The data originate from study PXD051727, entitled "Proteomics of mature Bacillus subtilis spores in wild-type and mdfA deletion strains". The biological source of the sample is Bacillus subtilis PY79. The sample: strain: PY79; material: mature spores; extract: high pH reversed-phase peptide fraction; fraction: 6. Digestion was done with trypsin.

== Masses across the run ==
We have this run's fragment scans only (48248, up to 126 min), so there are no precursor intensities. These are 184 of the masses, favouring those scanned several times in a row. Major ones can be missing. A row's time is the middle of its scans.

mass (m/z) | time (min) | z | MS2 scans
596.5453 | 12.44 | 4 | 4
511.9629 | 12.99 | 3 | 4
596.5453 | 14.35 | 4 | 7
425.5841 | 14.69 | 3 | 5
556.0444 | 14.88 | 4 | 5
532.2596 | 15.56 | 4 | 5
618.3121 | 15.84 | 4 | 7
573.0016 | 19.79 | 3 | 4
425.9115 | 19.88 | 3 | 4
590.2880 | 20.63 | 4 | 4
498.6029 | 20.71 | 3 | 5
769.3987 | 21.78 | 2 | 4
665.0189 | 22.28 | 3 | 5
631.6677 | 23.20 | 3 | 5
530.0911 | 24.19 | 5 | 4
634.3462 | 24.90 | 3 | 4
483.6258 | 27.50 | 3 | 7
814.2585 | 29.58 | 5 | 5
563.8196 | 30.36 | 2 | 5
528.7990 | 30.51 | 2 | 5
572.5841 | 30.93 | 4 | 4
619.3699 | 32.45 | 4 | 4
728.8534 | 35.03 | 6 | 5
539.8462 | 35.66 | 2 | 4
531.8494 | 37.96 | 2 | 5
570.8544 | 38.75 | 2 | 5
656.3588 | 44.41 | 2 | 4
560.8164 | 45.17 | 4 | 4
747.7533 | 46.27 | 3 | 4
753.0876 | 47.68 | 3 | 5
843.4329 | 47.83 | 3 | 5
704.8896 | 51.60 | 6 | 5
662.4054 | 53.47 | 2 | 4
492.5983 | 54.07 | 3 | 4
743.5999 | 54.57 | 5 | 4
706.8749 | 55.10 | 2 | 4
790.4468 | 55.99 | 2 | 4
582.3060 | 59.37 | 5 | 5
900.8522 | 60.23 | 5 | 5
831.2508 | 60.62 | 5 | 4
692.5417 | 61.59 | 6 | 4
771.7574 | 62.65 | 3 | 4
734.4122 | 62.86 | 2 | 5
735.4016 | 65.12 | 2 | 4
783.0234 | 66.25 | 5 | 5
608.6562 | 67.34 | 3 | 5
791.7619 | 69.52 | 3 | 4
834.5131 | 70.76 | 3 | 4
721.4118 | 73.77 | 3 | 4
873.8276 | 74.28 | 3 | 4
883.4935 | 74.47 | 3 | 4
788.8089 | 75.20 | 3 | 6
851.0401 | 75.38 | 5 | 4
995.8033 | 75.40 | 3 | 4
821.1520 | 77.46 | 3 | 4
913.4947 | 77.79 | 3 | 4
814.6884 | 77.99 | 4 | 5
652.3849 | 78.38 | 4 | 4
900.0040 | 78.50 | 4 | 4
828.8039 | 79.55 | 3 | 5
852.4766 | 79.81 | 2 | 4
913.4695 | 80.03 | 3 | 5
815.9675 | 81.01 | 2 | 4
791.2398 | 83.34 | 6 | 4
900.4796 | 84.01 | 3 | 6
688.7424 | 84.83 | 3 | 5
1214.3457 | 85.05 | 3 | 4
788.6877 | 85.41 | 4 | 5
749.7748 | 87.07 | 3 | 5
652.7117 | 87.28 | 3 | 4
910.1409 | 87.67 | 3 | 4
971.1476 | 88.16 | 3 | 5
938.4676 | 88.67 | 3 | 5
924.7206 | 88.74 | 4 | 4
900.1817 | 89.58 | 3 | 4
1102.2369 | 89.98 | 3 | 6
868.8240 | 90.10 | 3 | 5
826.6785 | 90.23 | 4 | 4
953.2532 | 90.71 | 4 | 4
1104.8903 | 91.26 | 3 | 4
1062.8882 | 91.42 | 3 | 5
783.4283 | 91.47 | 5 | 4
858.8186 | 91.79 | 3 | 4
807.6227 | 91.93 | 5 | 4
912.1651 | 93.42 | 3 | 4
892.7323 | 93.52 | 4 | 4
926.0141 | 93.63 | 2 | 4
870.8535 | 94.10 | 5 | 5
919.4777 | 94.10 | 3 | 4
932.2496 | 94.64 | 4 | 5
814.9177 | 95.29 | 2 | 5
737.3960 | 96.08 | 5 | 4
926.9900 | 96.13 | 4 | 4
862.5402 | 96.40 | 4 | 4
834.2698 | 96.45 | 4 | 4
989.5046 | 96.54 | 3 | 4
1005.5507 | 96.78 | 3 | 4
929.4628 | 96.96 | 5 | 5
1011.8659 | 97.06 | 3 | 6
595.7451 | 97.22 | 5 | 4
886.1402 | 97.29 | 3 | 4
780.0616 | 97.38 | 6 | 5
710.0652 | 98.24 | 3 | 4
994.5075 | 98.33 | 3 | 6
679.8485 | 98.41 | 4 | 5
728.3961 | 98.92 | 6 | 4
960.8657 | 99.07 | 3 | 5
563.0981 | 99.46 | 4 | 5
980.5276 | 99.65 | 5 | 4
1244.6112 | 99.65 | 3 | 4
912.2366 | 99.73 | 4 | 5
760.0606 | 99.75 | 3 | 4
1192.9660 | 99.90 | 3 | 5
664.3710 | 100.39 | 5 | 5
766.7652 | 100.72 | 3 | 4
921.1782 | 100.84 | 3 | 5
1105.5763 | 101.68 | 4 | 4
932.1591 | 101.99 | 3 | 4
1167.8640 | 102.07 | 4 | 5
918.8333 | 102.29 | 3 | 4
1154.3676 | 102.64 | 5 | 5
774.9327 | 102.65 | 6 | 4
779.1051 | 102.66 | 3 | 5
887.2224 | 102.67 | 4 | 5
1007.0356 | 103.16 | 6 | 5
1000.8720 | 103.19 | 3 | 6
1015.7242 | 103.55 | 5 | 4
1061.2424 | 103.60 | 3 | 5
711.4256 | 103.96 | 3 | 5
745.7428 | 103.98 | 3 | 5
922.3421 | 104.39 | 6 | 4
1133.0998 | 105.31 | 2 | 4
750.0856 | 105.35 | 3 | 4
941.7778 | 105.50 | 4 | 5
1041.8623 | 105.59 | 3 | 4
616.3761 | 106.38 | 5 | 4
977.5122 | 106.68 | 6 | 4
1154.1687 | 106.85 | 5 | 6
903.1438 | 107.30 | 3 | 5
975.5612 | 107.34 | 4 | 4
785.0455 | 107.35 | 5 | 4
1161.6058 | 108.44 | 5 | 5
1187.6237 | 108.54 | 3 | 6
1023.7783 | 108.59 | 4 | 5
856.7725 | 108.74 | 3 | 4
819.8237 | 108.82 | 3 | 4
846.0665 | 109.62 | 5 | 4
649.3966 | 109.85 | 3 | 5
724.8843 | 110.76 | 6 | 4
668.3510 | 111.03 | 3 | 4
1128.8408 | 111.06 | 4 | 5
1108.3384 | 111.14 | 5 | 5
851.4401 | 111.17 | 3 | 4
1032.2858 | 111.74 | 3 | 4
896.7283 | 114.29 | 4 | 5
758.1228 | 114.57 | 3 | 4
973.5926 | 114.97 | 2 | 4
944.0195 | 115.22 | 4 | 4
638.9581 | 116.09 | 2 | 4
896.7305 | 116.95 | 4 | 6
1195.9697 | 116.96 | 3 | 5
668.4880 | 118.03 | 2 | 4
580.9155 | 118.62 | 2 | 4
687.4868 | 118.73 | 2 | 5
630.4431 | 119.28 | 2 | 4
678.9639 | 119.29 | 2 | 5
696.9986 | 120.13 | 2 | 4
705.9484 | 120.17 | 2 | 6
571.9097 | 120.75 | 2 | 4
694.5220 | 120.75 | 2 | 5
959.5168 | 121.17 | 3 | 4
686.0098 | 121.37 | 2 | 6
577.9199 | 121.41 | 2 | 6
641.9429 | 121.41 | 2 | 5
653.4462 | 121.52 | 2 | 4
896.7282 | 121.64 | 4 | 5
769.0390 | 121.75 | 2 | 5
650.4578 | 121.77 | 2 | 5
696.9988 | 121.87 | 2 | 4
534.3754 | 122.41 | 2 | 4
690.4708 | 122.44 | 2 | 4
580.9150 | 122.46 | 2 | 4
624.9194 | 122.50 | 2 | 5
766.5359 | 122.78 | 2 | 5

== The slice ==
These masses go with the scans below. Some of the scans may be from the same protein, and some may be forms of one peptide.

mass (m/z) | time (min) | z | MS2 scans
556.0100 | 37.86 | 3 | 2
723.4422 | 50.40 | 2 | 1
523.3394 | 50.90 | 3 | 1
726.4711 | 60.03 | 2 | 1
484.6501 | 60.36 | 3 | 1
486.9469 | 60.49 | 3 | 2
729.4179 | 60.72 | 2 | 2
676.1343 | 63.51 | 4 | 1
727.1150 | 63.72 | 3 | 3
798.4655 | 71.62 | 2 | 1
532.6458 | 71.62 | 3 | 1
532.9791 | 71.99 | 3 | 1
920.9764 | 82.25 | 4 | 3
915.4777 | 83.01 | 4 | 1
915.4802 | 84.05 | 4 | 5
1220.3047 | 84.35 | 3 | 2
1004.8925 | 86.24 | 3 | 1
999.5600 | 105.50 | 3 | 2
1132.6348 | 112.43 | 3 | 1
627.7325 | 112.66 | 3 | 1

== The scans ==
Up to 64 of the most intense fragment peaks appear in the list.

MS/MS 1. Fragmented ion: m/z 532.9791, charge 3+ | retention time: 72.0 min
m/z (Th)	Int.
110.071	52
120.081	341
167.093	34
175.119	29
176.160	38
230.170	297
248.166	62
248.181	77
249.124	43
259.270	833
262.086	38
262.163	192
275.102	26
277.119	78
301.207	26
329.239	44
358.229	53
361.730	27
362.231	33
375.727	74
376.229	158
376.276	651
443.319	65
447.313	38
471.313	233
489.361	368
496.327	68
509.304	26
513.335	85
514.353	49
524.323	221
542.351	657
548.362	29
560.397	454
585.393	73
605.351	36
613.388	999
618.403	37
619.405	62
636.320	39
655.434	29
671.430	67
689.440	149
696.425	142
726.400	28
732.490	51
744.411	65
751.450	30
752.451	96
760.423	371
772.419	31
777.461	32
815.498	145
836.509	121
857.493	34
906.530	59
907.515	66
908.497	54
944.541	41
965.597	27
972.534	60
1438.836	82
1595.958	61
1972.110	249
Ion assignments: 376.276 = y1, 489.361 = y2, 560.397 = y3, 689.440 = y4, 836.509 = y5, 301.207 = b1, 358.229 = b2, 471.313 = b3, 542.351 = b4, 613.388 = b5, 760.423 = b6, 671.430 = y4-18, 696.425 = b6-64, 972.534 = b8-64, 443.319 = a3, 514.353 = a4, 585.393 = a5, 249.124 = internal FE-28, 277.119 = internal FE, 120.081 = immonium F, 230.170 = whole tag
Possible peptides: {"(+229.16)-AGLAAM(+15.99)FEAIK(+229.16) as its M+1 isotope": "very strong, 99%"}

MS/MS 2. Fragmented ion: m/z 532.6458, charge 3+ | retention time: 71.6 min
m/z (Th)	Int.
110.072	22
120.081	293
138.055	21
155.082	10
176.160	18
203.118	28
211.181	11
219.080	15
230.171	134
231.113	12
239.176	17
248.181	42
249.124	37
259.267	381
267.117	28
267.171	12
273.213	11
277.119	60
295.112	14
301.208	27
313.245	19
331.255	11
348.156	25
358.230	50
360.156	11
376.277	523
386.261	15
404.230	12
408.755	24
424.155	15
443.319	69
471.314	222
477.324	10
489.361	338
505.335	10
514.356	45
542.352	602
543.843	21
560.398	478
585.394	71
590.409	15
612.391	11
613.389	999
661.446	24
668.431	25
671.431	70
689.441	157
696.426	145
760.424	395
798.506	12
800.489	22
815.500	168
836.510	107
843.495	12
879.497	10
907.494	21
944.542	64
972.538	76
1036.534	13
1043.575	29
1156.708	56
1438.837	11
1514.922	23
Ion assignments: 376.277 = y1, 489.361 = y2, 560.398 = y3, 689.441 = y4, 836.510 = y5, 301.208 = b1, 358.230 = b2, 471.314 = b3, 542.352 = b4, 613.389 = b5, 760.424 = b6, 907.494 = b7, 1036.534 = b8, 671.431 = y4-18, 696.426 = b6-64, 843.495 = b7-64, 972.538 = b8-64, 1043.575 = b9-64, 273.213 = a1, 443.319 = a3, 514.356 = a4, 585.394 = a5, 879.497 = a7, 219.080 = internal AM(+15.99), 249.124 = internal FE-28, 267.117 = internal M(+15.99)F-28, 277.119 = internal FE, 295.112 = internal M(+15.99)F, 348.156 = internal FEA, 424.155 = internal M(+15.99)FE, 120.081 = immonium F, 230.171 = whole tag
Possible peptides: {"(+229.16)-AGLAAM(+15.99)FEAIK(+229.16)": "very strong, 99%"}

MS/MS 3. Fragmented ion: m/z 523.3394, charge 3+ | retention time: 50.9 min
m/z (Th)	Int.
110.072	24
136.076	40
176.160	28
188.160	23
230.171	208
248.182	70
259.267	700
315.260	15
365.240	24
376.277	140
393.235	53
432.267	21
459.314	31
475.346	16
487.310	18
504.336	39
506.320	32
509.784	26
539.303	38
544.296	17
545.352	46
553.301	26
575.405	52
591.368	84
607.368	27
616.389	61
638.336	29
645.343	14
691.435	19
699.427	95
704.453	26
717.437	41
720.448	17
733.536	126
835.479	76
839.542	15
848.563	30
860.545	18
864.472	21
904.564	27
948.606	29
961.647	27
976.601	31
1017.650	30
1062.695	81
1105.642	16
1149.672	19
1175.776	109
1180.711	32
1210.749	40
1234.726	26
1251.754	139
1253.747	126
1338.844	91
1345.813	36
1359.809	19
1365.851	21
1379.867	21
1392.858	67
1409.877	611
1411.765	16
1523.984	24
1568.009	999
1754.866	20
Ion assignments: 376.277 = y1, 733.536 = y2, 848.563 = y3, 961.647 = y4, 1062.695 = y5, 1175.776 = y6, 393.235 = b1, 506.320 = b2, 607.368 = b3, 720.448 = b4, 835.479 = b5, 365.240 = a1, 1568.009 = p, 136.076 = immonium Y, 230.171 = whole tag
Possible peptides: {"(+229.16)-YITIDK(+229.16)K(+229.16)": "very strong, 99%"}

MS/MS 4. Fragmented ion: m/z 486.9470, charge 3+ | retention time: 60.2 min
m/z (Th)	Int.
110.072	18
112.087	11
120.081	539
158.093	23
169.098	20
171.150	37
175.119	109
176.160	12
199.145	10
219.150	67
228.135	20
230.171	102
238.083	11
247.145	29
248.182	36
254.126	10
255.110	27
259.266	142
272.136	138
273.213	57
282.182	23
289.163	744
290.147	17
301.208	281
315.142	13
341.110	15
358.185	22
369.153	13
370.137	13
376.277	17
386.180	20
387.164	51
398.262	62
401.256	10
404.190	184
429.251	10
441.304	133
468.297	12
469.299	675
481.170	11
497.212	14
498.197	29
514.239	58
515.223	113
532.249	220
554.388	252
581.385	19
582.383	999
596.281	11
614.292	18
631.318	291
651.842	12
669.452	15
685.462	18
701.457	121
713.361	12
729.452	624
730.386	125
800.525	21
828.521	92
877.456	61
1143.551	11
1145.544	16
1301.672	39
Ion assignments: 175.119 = y1, 289.163 = y2, 404.190 = y3, 532.249 = y4, 631.318 = y5, 730.386 = y6, 877.456 = y7, 301.208 = b1, 398.262 = b2, 469.299 = b3, 582.383 = b4, 729.452 = b5, 828.521 = b6, 158.093 = y1-17, 272.136 = y2-17, 386.180 = y3-18, 387.164 = y3-17, 514.239 = y4-18, 515.223 = y4-17, 614.292 = y5-17, 713.361 = y6-17, 273.213 = a1, 441.304 = a3, 554.388 = a4, 701.457 = a5, 800.525 = a6, 169.098 = internal PA, 171.150 = internal VV-28, 199.145 = internal VV, 219.150 = internal FV-28, 228.135 = internal VQ, 247.145 = internal FV, 282.182 = internal PAI, 429.251 = internal PAIF, 112.087 = immonium R-17, 120.081 = immonium F, 230.171 = whole tag
Possible peptides: {"(+229.16)-APAIFVVQN(+0.98)NR": "very strong, 98%"}

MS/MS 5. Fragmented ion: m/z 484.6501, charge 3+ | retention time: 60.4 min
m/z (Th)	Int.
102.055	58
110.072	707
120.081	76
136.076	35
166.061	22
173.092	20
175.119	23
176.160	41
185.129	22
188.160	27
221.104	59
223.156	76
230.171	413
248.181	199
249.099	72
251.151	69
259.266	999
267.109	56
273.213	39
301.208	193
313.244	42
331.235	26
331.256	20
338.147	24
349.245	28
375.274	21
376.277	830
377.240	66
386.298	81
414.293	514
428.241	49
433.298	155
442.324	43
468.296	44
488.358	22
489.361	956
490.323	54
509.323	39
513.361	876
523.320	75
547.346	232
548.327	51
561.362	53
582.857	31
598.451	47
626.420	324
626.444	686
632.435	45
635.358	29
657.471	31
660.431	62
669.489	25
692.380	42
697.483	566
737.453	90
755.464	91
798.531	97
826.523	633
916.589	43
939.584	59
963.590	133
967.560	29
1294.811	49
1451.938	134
Ion assignments: 376.277 = y1, 489.361 = y2, 626.420 = y3, 755.464 = y4, 939.584 = y6, 301.208 = b1, 414.293 = b2, 513.361 = b3, 626.444 = b4, 697.483 = b5, 826.523 = b6, 963.590 = b7, 737.453 = y4-18, 273.213 = a1, 386.298 = a2, 598.451 = a4, 669.489 = a5, 798.531 = a6, 1451.938 = p, 185.129 = internal LA, 223.156 = internal HL-28, 249.099 = internal EH-18, 251.151 = internal HL, 267.109 = internal EH, 338.147 = internal AEH, 102.055 = immonium E, 110.072 = immonium H, 230.171 = whole tag
Possible peptides: {"(+229.16)-AIVLAEHLK(+229.16)": "very strong, 99%"}

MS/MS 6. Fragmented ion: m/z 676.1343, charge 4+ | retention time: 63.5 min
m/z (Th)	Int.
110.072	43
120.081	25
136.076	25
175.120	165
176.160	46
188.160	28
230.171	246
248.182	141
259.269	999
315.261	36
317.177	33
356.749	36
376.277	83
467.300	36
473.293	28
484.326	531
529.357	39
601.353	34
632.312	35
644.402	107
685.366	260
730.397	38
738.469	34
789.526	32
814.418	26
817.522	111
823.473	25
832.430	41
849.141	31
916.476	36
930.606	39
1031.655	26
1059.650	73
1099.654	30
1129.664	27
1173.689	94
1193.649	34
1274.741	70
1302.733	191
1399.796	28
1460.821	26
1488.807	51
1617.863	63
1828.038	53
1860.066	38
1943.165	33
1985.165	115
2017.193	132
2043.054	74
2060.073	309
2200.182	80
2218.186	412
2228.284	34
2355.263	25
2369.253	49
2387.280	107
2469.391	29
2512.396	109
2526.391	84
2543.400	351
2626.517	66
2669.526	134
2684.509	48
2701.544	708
Ion assignments: 175.120 = y1, 484.326 = y4, 1399.796 = y9, 817.522 = b3, 930.606 = b4, 1059.650 = b5, 1173.689 = b6, 1302.733 = b7, 1488.807 = b8, 1617.863 = b9, 2218.186 = b12, 467.300 = y4-17, 2200.182 = b12-18, 789.526 = a3, 1031.655 = a5, 1274.741 = a7, 1460.821 = a8, 601.353 = internal QK(+229.16)D, 730.397 = internal EQK(+229.16)D, 230.171 = whole tag
Possible peptides: {"(+229.16)-TK(+229.16)EIENEWEQK(+229.16)DPLVR": "very strong, 99%"}

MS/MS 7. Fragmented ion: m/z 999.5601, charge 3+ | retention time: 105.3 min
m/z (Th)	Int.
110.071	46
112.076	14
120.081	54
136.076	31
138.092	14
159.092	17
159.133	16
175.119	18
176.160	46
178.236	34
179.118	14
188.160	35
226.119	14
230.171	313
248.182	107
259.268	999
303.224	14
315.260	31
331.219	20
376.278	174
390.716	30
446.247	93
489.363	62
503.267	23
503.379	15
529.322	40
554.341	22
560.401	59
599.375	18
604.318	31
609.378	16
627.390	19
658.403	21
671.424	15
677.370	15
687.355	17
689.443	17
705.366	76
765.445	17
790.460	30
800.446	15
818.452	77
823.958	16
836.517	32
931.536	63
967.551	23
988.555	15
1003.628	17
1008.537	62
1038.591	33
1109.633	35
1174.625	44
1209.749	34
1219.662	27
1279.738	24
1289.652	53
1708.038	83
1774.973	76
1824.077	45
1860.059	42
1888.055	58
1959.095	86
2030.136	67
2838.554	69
Compared with scan 2, this peptide measures about 1400.74 Da heavier. Recurring here: that scan's y1, y2, y3, y4 and y5.
Ion assignments: 376.278 = y1, 489.363 = y2, 560.401 = y3, 689.443 = y4, 836.517 = y5, 967.551 = y6, 1038.591 = y7, 1109.633 = y8, 1279.738 = y10, 1708.038 = y12, 331.219 = b1, 446.247 = b2, 503.267 = b3, 604.318 = b4, 705.366 = b5, 818.452 = b6, 931.536 = b7, 988.555 = b8, 1174.625 = b10, 1289.652 = b11, 823.958 = b12^2, 1774.973 = b14, 1888.055 = b15, 1959.095 = b16, 2030.136 = b17, 687.355 = b5-18, 800.446 = b6-18, 303.224 = a1, 677.370 = a5, 790.460 = a6, 1860.059 = a15, 120.081 = immonium F, 230.171 = whole tag
Possible peptides: {"(+229.16)-TDGTTILGADDK(+229.16)AGLAAMFEAIK(+229.16)": "very strong, 99%"}

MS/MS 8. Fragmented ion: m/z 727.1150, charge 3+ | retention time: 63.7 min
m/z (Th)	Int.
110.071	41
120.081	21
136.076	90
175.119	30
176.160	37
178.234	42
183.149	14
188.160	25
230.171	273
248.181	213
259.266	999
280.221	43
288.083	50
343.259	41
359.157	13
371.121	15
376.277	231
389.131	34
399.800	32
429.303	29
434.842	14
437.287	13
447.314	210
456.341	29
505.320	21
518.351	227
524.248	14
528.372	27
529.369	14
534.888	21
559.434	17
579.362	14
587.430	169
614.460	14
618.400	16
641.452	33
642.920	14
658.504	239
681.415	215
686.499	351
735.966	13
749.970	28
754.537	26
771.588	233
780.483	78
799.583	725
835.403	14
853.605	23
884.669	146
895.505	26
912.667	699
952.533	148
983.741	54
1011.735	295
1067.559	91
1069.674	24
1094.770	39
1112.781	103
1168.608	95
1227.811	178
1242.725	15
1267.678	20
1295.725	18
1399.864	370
Ion assignments: 376.277 = y1, 447.314 = y2, 518.351 = y3, 681.415 = y4, 780.483 = y5, 895.505 = y6, 952.533 = y7, 1067.559 = y8, 1168.608 = y9, 1267.678 = y10, 587.430 = b1, 686.499 = b2, 799.583 = b3, 912.667 = b4, 1011.735 = b5, 1112.781 = b6, 1227.811 = b7, 642.920 = b8^2, 1399.864 = b9, 749.970 = b10^2, 429.303 = y2-18, 1094.770 = b6-18, 559.434 = a1, 658.504 = a2, 771.588 = a3, 884.669 = a4, 983.741 = a5, 288.083 = internal DGD, 389.131 = internal TDGD, 136.076 = immonium Y, 230.171 = whole tag
Possible peptides: {"(+229.16)-K(+229.16)VILVTDGDVYAAK(+229.16)": "very strong, 99%"}

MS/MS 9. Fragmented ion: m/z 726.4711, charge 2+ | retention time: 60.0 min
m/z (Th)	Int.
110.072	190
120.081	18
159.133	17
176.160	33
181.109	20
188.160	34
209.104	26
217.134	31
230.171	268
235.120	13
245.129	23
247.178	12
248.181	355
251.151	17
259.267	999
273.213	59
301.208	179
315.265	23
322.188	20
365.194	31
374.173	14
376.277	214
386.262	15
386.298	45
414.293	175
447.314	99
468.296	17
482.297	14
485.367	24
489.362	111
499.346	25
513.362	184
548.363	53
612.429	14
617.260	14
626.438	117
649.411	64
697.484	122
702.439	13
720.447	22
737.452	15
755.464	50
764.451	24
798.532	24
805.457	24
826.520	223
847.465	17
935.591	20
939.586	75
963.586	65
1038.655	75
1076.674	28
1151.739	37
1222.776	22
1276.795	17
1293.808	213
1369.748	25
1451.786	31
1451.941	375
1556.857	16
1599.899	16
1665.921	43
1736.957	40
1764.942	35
The same neutral mass as scan 5, at another charge and at about the same time. Shared peaks include scan 5's b3, b5, b6, b7, y1, y2, y4 and y6.
Ion assignments: 376.277 = y1, 489.362 = y2, 755.464 = y4, 939.586 = y6, 1038.655 = y7, 1151.739 = y8, 301.208 = b1, 414.293 = b2, 513.362 = b3, 697.484 = b5, 826.520 = b6, 963.586 = b7, 482.297 = b7^2, 1076.674 = b8, 737.452 = y4-18, 273.213 = a1, 386.298 = a2, 485.367 = a3, 798.532 = a6, 935.591 = a7, 1451.941 = p, 110.072 = immonium H, 230.171 = whole tag
Possible peptides: {"(+229.16)-AIVLAEHLK(+229.16)": "very strong, 99%"}

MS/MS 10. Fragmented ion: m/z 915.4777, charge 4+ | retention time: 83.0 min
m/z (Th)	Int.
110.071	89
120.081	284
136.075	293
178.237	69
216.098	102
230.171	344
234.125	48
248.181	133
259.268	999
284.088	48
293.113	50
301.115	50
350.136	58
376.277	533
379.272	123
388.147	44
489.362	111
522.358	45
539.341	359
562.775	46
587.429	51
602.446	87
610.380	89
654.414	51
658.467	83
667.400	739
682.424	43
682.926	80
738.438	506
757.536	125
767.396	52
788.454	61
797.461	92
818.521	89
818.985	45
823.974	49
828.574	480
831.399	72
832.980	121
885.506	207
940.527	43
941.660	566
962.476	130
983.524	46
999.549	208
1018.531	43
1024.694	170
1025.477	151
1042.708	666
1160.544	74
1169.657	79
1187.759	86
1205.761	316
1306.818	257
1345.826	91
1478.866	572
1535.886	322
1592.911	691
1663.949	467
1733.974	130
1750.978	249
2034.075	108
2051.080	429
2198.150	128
Ion assignments: 376.277 = y1, 539.341 = y2, 610.380 = y3, 667.400 = y4, 738.438 = y5, 885.506 = y6, 999.549 = y7, 1169.657 = y9, 587.429 = b1, 658.467 = b2, 757.536 = b3, 379.272 = b3^2, 828.574 = b4, 941.660 = b5, 1042.708 = b6, 1205.761 = b7, 1306.818 = b8, 682.424 = b9^2, 1478.866 = b10, 1535.886 = b11, 1592.911 = b12, 1663.949 = b13, 1750.978 = b14, 2051.080 = b17, 2198.150 = b18, 1024.694 = b6-18, 1187.759 = b7-18, 1345.826 = b9-18, 2034.075 = b17-17, 216.098 = internal SQ, 293.113 = internal YE, 301.115 = internal QGD, 350.136 = internal YEG, 388.147 = internal SQGD, 120.081 = immonium F, 136.075 = immonium Y, 230.171 = whole tag
Possible peptides: {"(+229.16)-K(+229.16)AVAITYTGDGGASQGDFYEGINFAGAYK(+229.16)": "very strong, 99%"}

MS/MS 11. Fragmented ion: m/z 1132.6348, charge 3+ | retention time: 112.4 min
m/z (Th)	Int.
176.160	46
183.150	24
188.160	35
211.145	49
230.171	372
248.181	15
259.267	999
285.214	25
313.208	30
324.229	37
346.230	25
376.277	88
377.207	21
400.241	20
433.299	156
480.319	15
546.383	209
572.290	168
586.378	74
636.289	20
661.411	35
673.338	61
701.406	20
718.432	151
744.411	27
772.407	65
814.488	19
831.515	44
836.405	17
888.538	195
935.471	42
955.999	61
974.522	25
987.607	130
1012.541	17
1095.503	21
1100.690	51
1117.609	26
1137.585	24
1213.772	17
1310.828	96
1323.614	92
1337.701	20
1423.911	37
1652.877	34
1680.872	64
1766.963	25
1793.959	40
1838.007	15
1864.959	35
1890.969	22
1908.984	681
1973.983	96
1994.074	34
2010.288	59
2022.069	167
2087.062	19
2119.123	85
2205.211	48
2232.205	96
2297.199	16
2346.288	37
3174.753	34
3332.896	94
Ion assignments: 376.277 = y1, 433.299 = y2, 546.383 = y3, 661.411 = y4, 718.432 = y5, 831.515 = y6, 888.538 = y7, 987.607 = y8, 1100.690 = y9, 1213.772 = y10, 1310.828 = y11, 1423.911 = y12, 377.207 = b1, 636.289 = b4, 836.405 = b6, 701.406 = y5-17, 814.488 = y6-17, 400.241 = b2-64, 572.290 = b4-64, 673.338 = b5-64, 772.407 = b6-64, 935.471 = b7-64, 1095.503 = b8-64, 1323.614 = b10-64, 1680.872 = b11-64, 1793.959 = b12-64, 1908.984 = b13-64, 2022.069 = b14-64, 2119.123 = b15-64, 2232.205 = b16-64, 324.229 = internal LPL, 480.319 = internal PLIVG, 586.378 = internal LDK(+229.16), 230.171 = whole tag
Possible peptides: {"(+229.16)-M(+15.99)SGDTVYC(+57.02)LDK(+229.16)LDLPLIVGIGDIGK(+229.16)": "very strong, 99%"}

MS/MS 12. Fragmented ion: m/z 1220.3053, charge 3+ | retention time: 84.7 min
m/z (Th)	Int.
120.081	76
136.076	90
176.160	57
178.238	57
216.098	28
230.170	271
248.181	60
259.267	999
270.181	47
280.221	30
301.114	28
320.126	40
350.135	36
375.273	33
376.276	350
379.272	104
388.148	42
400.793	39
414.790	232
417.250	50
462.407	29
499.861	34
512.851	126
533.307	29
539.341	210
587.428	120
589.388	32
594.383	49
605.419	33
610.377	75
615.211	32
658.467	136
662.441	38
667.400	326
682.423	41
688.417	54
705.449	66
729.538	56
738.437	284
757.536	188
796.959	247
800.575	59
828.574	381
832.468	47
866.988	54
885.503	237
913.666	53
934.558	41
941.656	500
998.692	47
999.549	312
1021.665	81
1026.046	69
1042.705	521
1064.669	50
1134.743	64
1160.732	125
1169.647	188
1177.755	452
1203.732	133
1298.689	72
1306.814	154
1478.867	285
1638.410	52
Same neutral mass as scan 10, in a different charge state, but 2 min later. The peaks in common include that scan's y1, y2, y3, y4, y5, y6, y7 and y9.
Ion assignments: 376.276 = y1, 539.341 = y2, 610.377 = y3, 667.400 = y4, 738.437 = y5, 885.503 = y6, 999.549 = y7, 1169.647 = y9, 1298.689 = y10, 587.428 = b1, 658.467 = b2, 757.536 = b3, 379.272 = b3^2, 828.574 = b4, 414.790 = b4^2, 941.656 = b5, 1042.705 = b6, 1306.814 = b8, 682.423 = b9^2, 1478.867 = b10, 796.959 = b12^2, 1026.046 = b17^2, 512.851 = b6-18^2, 594.383 = b7-18^2, 866.988 = b14-18^2, 729.538 = a3, 800.575 = a4, 913.666 = a5, 216.098 = internal SQ, 301.114 = internal QGD, 320.126 = internal GDF, 350.135 = internal YEG, 388.148 = internal SQGD, 120.081 = immonium F, 136.076 = immonium Y, 230.170 = whole tag
Possible peptides: {"(+229.16)-K(+229.16)AVAITYTGDGGASQGDFYEGINFAGAYK(+229.16)": "very strong, 99%"}

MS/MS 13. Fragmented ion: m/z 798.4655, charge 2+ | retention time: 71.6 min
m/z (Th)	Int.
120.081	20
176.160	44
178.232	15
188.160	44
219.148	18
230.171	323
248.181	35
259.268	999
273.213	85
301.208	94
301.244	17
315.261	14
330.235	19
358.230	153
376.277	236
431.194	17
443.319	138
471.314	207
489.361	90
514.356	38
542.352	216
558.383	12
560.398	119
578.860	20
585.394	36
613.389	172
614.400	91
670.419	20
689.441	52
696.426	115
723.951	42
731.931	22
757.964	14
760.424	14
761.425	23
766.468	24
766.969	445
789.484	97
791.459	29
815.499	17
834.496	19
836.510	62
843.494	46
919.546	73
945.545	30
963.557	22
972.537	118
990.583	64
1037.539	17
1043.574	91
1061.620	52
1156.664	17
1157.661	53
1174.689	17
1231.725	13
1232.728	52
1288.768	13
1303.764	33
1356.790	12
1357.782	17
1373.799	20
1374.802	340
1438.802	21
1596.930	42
The same neutral mass as scan 2, in a different charge state and at about the same time. Shared peaks include scan 2's b4, b5, b6, y1, y2, y3, y4 and y5.
Ion assignments: 376.277 = y1, 489.361 = y2, 560.398 = y3, 689.441 = y4, 836.510 = y5, 301.208 = b1, 358.230 = b2, 471.314 = b3, 542.352 = b4, 613.389 = b5, 760.424 = b6, 919.546 = y6-64, 990.583 = y7-64, 1061.620 = y8-64, 1231.725 = y10-64, 696.426 = b6-64, 843.494 = b7-64, 972.537 = b8-64, 1043.574 = b9-64, 1156.664 = b10-64, 273.213 = a1, 330.235 = a2, 443.319 = a3, 514.356 = a4, 585.394 = a5, 766.468 = p-64^2, 120.081 = immonium F, 230.171 = whole tag
Possible peptides: {"(+229.16)-AGLAAM(+15.99)FEAIK(+229.16)": "very strong, 99%"}

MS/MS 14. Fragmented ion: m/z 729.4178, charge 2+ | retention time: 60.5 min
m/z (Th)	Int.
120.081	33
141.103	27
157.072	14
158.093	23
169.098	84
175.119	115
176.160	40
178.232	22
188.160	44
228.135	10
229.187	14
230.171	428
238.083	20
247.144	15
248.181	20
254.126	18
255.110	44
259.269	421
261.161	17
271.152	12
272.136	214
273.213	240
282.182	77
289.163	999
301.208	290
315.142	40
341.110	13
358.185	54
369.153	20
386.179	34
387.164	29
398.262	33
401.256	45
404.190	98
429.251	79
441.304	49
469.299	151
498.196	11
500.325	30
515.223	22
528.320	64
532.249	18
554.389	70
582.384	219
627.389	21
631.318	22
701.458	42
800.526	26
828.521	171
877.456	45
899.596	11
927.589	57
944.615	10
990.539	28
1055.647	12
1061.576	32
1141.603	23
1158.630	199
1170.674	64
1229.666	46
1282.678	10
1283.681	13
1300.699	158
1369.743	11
Compared with scan 4, this peptide measures about 1.00 Da lighter. Recurring here: that scan's b1, b2, b3, b4, b6, y1 and y2.
Ion assignments: 175.119 = y1, 289.163 = y2, 301.208 = b1, 398.262 = b2, 469.299 = b3, 582.384 = b4, 828.521 = b6, 927.589 = b7, 1055.647 = b8, 158.093 = y1-17, 271.152 = y2-18, 272.136 = y2-17, 386.179 = y3-17, 273.213 = a1, 441.304 = a3, 554.389 = a4, 800.526 = a6, 899.596 = a7, 141.103 = internal PA-28, 169.098 = internal PA, 228.135 = internal VQ, 247.144 = internal FV, 261.161 = internal IF, 282.182 = internal PAI, 429.251 = internal PAIF, 528.320 = internal PAIFV, 627.389 = internal PAIFVV, 120.081 = immonium F, 230.171 = whole tag
Possible peptides: {"(+229.16)-APAIFVVQNNR": "strong, 90%"}

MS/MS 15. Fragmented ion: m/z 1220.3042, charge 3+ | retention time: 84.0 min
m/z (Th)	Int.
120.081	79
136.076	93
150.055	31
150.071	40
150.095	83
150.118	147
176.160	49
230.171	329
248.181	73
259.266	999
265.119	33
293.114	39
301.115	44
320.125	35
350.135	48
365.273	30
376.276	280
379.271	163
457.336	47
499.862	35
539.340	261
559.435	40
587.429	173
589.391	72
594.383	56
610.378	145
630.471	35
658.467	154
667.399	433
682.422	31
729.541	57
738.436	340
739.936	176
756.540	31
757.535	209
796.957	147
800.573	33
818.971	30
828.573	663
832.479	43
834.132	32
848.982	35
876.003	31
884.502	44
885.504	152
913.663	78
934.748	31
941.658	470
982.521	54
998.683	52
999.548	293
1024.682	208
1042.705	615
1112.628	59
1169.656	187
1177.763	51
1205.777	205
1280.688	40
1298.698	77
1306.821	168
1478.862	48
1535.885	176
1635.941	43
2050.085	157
Same precursor as scan 12. Shared peaks include that scan's y2, y3, y4, y5, y6, y7, y9 and y10.
Ion assignments: 376.276 = y1, 539.340 = y2, 610.378 = y3, 667.399 = y4, 738.436 = y5, 885.504 = y6, 999.548 = y7, 1112.628 = y8, 1169.656 = y9, 1298.698 = y10, 587.429 = b1, 658.467 = b2, 757.535 = b3, 379.271 = b3^2, 828.573 = b4, 941.658 = b5, 1042.705 = b6, 1205.777 = b7, 1306.821 = b8, 682.422 = b9^2, 1478.862 = b10, 739.936 = b10^2, 1535.885 = b11, 796.957 = b12^2, 832.479 = b13^2, 982.521 = y7-17, 1280.688 = y10-18, 594.383 = b7-18^2, 559.435 = a1, 630.471 = a2, 729.541 = a3, 800.573 = a4, 913.663 = a5, 265.119 = internal TY, 293.114 = internal YE, 301.115 = internal QGD, 320.125 = internal GDF, 350.135 = internal YEG, 120.081 = immonium F, 136.076 = immonium Y, 230.171 = whole tag
Possible peptides: {"(+229.16)-K(+229.16)AVAITYTGDGGASQGDFYEGINFAGAYK(+229.16)": "very strong, 99%"}

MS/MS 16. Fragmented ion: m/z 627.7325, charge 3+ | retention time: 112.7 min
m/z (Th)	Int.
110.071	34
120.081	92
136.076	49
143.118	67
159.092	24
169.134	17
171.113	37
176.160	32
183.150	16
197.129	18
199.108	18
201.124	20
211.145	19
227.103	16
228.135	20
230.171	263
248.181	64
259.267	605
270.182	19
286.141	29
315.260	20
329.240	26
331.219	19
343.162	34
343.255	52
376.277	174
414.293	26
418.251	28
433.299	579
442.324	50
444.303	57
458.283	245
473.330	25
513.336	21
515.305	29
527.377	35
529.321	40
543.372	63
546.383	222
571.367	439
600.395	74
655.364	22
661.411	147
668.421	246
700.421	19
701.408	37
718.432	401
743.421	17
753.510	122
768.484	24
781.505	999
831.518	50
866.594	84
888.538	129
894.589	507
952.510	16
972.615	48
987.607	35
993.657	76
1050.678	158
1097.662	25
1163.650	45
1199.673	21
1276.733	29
Against scan 11, this peptide measures about 1514.71 Da lighter. Recurring here: scan 11's y1, y2, y3, y4, y5, y6, y7 and y8.
Ion assignments: 376.277 = y1, 433.299 = y2, 546.383 = y3, 661.411 = y4, 718.432 = y5, 831.518 = y6, 888.538 = y7, 987.607 = y8, 343.255 = b1, 458.283 = b2, 571.367 = b3, 668.421 = b4, 781.505 = b5, 894.589 = b6, 993.657 = b7, 1050.678 = b8, 700.421 = y5-18, 701.408 = y5-17, 315.260 = a1, 543.372 = a3, 753.510 = a5, 866.594 = a6, 143.118 = internal GI-28, 171.113 = internal GI, 183.150 = internal LP-28, 211.145 = internal LP, 228.135 = internal GIG, 270.182 = internal IVG, 286.141 = internal IGD, 343.162 = internal GIGD, 230.171 = whole tag
Possible peptides: {"(+229.16)-LDLPLIVGIGDIGK(+229.16)": "very strong, 99%"}

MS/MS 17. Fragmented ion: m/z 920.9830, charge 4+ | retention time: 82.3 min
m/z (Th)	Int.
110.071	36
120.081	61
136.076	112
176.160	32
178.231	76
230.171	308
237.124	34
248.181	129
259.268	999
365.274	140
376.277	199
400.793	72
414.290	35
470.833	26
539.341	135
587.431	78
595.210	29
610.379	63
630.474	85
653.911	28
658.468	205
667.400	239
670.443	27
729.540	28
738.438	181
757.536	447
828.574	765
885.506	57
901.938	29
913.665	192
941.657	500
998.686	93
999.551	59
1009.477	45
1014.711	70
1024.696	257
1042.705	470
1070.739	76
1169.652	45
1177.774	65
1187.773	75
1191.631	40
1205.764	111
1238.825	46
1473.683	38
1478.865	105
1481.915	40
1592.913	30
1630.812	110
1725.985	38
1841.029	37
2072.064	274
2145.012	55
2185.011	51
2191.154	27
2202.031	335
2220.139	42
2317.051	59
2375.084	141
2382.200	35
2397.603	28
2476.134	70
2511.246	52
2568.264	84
Relative to scan 12, this peptide measures about 22.01 Da heavier. Recurring here: that scan's y1, y2, y3, y4, y5, y6, y7 and y9.
Ion assignments: 376.277 = y1, 539.341 = y2, 610.379 = y3, 667.400 = y4, 738.438 = y5, 885.506 = y6, 999.551 = y7, 1169.652 = y9, 901.938 = y14^2, 1009.477 = y16^2, 2375.084 = y21, 2476.134 = y22, 587.431 = b1, 658.468 = b2, 757.536 = b3, 828.574 = b4, 941.657 = b5, 1042.705 = b6, 1205.764 = b7, 653.911 = b8^2, 1478.865 = b10, 1592.913 = b12, 2220.139 = b18, 2185.011 = y19-18, 1024.696 = b6-18, 630.474 = a2, 729.540 = a3, 913.665 = a5, 1014.711 = a6, 1177.774 = a7, 120.081 = immonium F, 136.076 = immonium Y, 230.171 = whole tag
Possible peptides: {"(+229.16)-K(+229.16)AVAITYTGDGGASQGDFYEGINFAGAYK(+229.16) + a sodium ion in place of a proton (+21.982 Da) (site open)": "strong, 90%"}

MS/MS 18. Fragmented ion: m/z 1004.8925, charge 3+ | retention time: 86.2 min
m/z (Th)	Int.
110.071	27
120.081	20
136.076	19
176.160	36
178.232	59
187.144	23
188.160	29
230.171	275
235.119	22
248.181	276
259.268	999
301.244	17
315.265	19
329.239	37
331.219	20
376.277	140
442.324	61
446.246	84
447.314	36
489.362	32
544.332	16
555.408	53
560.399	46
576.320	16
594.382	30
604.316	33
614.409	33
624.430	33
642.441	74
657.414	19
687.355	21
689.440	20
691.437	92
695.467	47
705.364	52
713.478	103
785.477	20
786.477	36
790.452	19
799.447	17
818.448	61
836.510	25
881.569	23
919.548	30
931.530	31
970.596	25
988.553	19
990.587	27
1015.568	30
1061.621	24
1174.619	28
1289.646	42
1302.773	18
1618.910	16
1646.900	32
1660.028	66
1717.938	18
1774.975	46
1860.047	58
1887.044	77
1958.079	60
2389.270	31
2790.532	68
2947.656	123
Relative to scan 7, this peptide measures about 16.00 Da heavier. Recurring here: scan 7's b10, b11, b14, y1, y2, y3, y4 and y5.
Ion assignments: 376.277 = y1, 489.362 = y2, 560.399 = y3, 689.440 = y4, 836.510 = y5, 331.219 = b1, 446.246 = b2, 604.316 = b4, 705.364 = b5, 818.448 = b6, 931.530 = b7, 988.553 = b8, 1174.619 = b10, 1289.646 = b11, 1646.900 = b12, 1717.938 = b13, 1774.975 = b14, 1015.568 = b17^2, 919.548 = y6-64, 990.587 = y7-64, 1061.621 = y8-64, 1302.773 = y11-64, 1660.028 = y12-64, 687.355 = b5-18, 2389.270 = b20-64, 576.320 = a4, 790.452 = a6, 1618.910 = a12, 544.332 = internal DK(+229.16)A, 120.081 = immonium F, 230.171 = whole tag
Possible peptides: {"(+229.16)-TDGTTILGADDK(+229.16)AGLAAM(+15.99)FEAIK(+229.16)": "very strong, 99%"}

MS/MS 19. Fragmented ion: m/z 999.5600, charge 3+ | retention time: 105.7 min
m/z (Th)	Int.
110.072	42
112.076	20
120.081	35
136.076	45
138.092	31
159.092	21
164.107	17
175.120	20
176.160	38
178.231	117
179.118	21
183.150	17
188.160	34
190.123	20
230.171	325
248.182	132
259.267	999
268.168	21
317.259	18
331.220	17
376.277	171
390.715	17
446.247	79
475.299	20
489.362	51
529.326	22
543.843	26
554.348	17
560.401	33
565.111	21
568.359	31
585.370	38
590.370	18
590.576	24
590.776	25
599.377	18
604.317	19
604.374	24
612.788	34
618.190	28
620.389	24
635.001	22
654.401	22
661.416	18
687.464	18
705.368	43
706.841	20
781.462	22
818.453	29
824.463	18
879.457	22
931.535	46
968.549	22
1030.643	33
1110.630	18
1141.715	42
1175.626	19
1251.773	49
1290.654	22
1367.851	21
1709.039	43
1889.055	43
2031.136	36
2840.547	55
Same precursor as scan 7 and at about the same time. The peaks in common include that scan's b2, b4, b5, b6, b7, y1, y2 and y3.
Ion assignments: 376.277 = y1, 489.362 = y2, 560.401 = y3, 331.220 = b1, 446.247 = b2, 604.317 = b4, 705.368 = b5, 818.453 = b6, 931.535 = b7, 120.081 = immonium F, 230.171 = whole tag
Possible peptides: {"(+229.16)-TDGTTILGADDK(+229.16)AGLAAMFEAIK(+229.16)": "strong, 90%"}

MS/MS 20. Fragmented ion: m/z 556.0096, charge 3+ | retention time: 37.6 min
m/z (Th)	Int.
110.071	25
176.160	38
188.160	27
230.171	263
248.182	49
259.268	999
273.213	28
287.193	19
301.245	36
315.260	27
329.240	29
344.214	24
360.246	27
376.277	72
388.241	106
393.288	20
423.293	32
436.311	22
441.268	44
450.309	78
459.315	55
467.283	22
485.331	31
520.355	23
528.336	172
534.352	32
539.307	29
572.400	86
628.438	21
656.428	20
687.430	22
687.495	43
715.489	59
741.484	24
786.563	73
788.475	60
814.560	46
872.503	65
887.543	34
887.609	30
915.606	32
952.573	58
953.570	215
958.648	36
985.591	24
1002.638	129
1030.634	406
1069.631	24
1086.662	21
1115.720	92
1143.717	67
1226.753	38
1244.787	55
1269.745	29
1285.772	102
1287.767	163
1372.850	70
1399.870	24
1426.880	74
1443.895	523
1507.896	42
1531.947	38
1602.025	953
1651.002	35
Ion assignments: 376.277 = y1, 715.489 = b2, 814.560 = b3, 915.606 = b4, 1030.634 = b5, 1143.717 = b6, 459.315 = y2-64, 572.400 = y3-64, 687.430 = y4-64, 788.475 = y5-64, 887.543 = y6-64, 1226.753 = b7-64, 687.495 = a2, 786.563 = a3, 887.609 = a4, 1002.638 = a5, 1115.720 = a6, 230.171 = whole tag
Possible peptides: {"(+229.16)-QK(+229.16)VTDLM(+15.99)K(+229.16)": "strong, 90%"}

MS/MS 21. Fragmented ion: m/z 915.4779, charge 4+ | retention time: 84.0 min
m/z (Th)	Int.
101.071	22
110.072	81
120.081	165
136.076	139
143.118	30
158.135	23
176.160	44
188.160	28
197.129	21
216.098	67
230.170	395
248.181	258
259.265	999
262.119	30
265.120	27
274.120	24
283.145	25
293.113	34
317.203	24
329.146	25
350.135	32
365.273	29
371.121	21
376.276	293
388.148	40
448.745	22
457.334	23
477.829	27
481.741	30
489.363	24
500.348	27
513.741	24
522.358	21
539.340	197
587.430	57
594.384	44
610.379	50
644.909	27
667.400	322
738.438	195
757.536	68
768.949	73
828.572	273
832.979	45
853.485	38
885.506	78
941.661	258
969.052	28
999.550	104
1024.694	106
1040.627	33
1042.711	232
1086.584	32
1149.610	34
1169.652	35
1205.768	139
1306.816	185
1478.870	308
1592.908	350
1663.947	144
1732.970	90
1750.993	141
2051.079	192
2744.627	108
Same precursor as scan 10. Shared peaks include that scan's y1, y2, y3, y4, y5, y6, y7 and y9.
Ion assignments: 376.276 = y1, 539.340 = y2, 610.379 = y3, 667.400 = y4, 738.438 = y5, 885.506 = y6, 999.550 = y7, 1169.652 = y9, 587.430 = b1, 757.536 = b3, 828.572 = b4, 941.661 = b5, 1042.711 = b6, 1205.768 = b7, 1306.816 = b8, 1478.870 = b10, 1592.908 = b12, 1663.947 = b13, 1750.993 = b14, 2051.079 = b17, 1024.694 = b6-18, 594.384 = b7-18^2, 644.909 = b8-18^2, 1732.970 = b14-18, 216.098 = internal SQ, 262.119 = internal NF, 265.120 = internal TY, 293.113 = internal YE, 350.135 = internal YEG, 388.148 = internal SQGD, 101.071 = immonium Q, 120.081 = immonium F, 136.076 = immonium Y, 230.170 = whole tag
Possible peptides: {"(+229.16)-K(+229.16)AVAITYTGDGGASQGDFYEGINFAGAYK(+229.16)": "very strong, 99%"}

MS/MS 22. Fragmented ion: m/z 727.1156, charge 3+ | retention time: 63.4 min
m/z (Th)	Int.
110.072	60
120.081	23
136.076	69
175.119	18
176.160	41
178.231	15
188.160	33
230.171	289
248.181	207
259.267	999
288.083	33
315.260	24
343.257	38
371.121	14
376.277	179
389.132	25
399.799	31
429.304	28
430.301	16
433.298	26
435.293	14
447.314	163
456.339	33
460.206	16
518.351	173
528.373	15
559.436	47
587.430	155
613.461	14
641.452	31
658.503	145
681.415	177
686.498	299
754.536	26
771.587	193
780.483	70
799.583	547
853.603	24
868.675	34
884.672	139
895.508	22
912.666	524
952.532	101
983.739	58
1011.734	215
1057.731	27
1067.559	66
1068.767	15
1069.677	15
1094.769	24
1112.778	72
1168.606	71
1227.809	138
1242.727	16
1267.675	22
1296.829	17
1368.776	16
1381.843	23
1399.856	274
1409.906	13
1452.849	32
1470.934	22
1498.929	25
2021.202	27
Same precursor as scan 8 and at about the same time. The peaks in common include scan 8's y3, y4, y5, y6, y7, y8, y9 and y10.
Ion assignments: 376.277 = y1, 447.314 = y2, 518.351 = y3, 681.415 = y4, 780.483 = y5, 895.508 = y6, 952.532 = y7, 1067.559 = y8, 1168.606 = y9, 1267.675 = y10, 587.430 = b1, 686.498 = b2, 799.583 = b3, 912.666 = b4, 1011.734 = b5, 1112.778 = b6, 1227.809 = b7, 1399.856 = b9, 1498.929 = b10, 429.304 = y2-18, 1094.769 = b6-18, 1381.843 = b9-18, 559.436 = a1, 658.503 = a2, 771.587 = a3, 884.672 = a4, 983.739 = a5, 1470.934 = a10, 288.083 = internal DGD, 389.132 = internal TDGD, 136.076 = immonium Y, 230.171 = whole tag
Possible peptides: {"(+229.16)-K(+229.16)VILVTDGDVYAAK(+229.16)": "very strong, 99%"}

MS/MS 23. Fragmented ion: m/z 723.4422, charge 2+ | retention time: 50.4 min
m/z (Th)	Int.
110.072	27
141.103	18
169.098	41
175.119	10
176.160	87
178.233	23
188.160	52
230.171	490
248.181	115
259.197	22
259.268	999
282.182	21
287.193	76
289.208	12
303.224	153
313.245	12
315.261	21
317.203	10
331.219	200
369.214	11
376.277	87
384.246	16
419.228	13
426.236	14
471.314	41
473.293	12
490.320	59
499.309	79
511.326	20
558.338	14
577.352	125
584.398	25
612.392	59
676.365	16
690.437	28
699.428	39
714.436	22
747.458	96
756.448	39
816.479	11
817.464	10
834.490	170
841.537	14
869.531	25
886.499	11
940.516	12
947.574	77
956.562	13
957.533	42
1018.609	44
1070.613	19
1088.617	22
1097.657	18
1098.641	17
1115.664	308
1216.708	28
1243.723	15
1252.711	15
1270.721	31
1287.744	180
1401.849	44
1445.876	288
Ion assignments: 376.277 = y1, 490.320 = y2, 577.352 = y3, 690.437 = y4, 747.458 = y5, 834.490 = y6, 947.574 = y7, 1018.609 = y8, 1115.664 = y9, 558.338 = y9^2, 331.219 = b1, 499.309 = b3, 612.392 = b4, 699.428 = b5, 756.448 = b6, 869.531 = b7, 956.562 = b8, 1070.613 = b9, 473.293 = y2-17, 816.479 = y6-18, 817.464 = y6-17, 1097.657 = y9-18, 1098.641 = y9-17, 303.224 = a1, 471.314 = a3, 584.398 = a4, 841.537 = a7, 714.436 = p-18^2, 1445.876 = p, 282.182 = internal PAL, 369.214 = internal PALS, 426.236 = internal PALSG, 230.171 = whole tag
Possible peptides: {"(+229.16)-TPALSGLSNK(+229.16)": "very strong, 99%"}

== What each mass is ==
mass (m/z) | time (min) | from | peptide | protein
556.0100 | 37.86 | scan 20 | (+229.16)-QK(+229.16)VTDLM(+15.99)K(+229.16) | pdhA
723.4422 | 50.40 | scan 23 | (+229.16)-TPALSGLSNK(+229.16) | rsiV
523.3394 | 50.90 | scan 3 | (+229.16)-YITIDK(+229.16)K(+229.16) | rsiV
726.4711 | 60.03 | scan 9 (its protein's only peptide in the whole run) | (+229.16)-AIVLAEHLK(+229.16) | gmk (rests on one peptide)
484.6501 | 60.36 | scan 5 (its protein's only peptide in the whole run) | (+229.16)-AIVLAEHLK(+229.16) | gmk (rests on one peptide)
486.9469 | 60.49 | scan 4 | (+229.16)-APAIFVVQN(+0.98)NR | pdhA
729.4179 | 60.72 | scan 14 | (+229.16)-APAIFVVQNNR | pdhA
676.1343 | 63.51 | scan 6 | (+229.16)-TK(+229.16)EIENEWEQK(+229.16)DPLVR | pdhA
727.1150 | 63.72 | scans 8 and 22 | (+229.16)-K(+229.16)VILVTDGDVYAAK(+229.16) | spoVAEA
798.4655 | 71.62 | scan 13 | (+229.16)-AGLAAM(+15.99)FEAIK(+229.16) | yqjE
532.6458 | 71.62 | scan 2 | (+229.16)-AGLAAM(+15.99)FEAIK(+229.16) | yqjE
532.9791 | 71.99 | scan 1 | (+229.16)-AGLAAM(+15.99)FEAIK(+229.16) as its M+1 isotope | yqjE
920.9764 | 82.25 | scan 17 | (+229.16)-K(+229.16)AVAITYTGDGGASQGDFYEGINFAGAYK(+229.16) with a sodium ion in place of a proton (+21.982 Da); the site is not settled | pdhA
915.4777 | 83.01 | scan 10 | (+229.16)-K(+229.16)AVAITYTGDGGASQGDFYEGINFAGAYK(+229.16) | pdhA
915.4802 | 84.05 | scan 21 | (+229.16)-K(+229.16)AVAITYTGDGGASQGDFYEGINFAGAYK(+229.16) | pdhA
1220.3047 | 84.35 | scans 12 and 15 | (+229.16)-K(+229.16)AVAITYTGDGGASQGDFYEGINFAGAYK(+229.16) | pdhA
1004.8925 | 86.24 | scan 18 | (+229.16)-TDGTTILGADDK(+229.16)AGLAAM(+15.99)FEAIK(+229.16) | yqjE
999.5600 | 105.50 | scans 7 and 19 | (+229.16)-TDGTTILGADDK(+229.16)AGLAAMFEAIK(+229.16) | yqjE
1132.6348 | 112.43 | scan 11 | (+229.16)-M(+15.99)SGDTVYC(+57.02)LDK(+229.16)LDLPLIVGIGDIGK(+229.16) | spoVAEA
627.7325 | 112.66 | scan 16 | (+229.16)-LDLPLIVGIGDIGK(+229.16) | spoVAEA

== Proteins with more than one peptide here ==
- Scans 1, 2, 7, 13, 18 and 19: 2 peptides of Uncharacterized protein YqjE (yqjE, P54542). These scans cover residues 97-119 of its 371 residues.
- Scans 3 and 23: 2 peptides of Anti-sigma-V factor RsiV (rsiV, O05403). These scans cover residues 98-107 and 175-181 of its 285 residues.
- Scans 4, 6, 10, 12, 14, 15, 17, 20 and 21: 4 peptides of Pyruvate dehydrogenase E1 component subunit alpha (pdhA, P21881). These scans cover residues 167-206, 286-301 and 341-348 of its 371 residues.
- Scans 8, 11, 16 and 22: 3 peptides of Stage V sporulation protein AE (spoVAEA, P40870). These scans cover residues 6-19 and 136-160 of its 203 residues.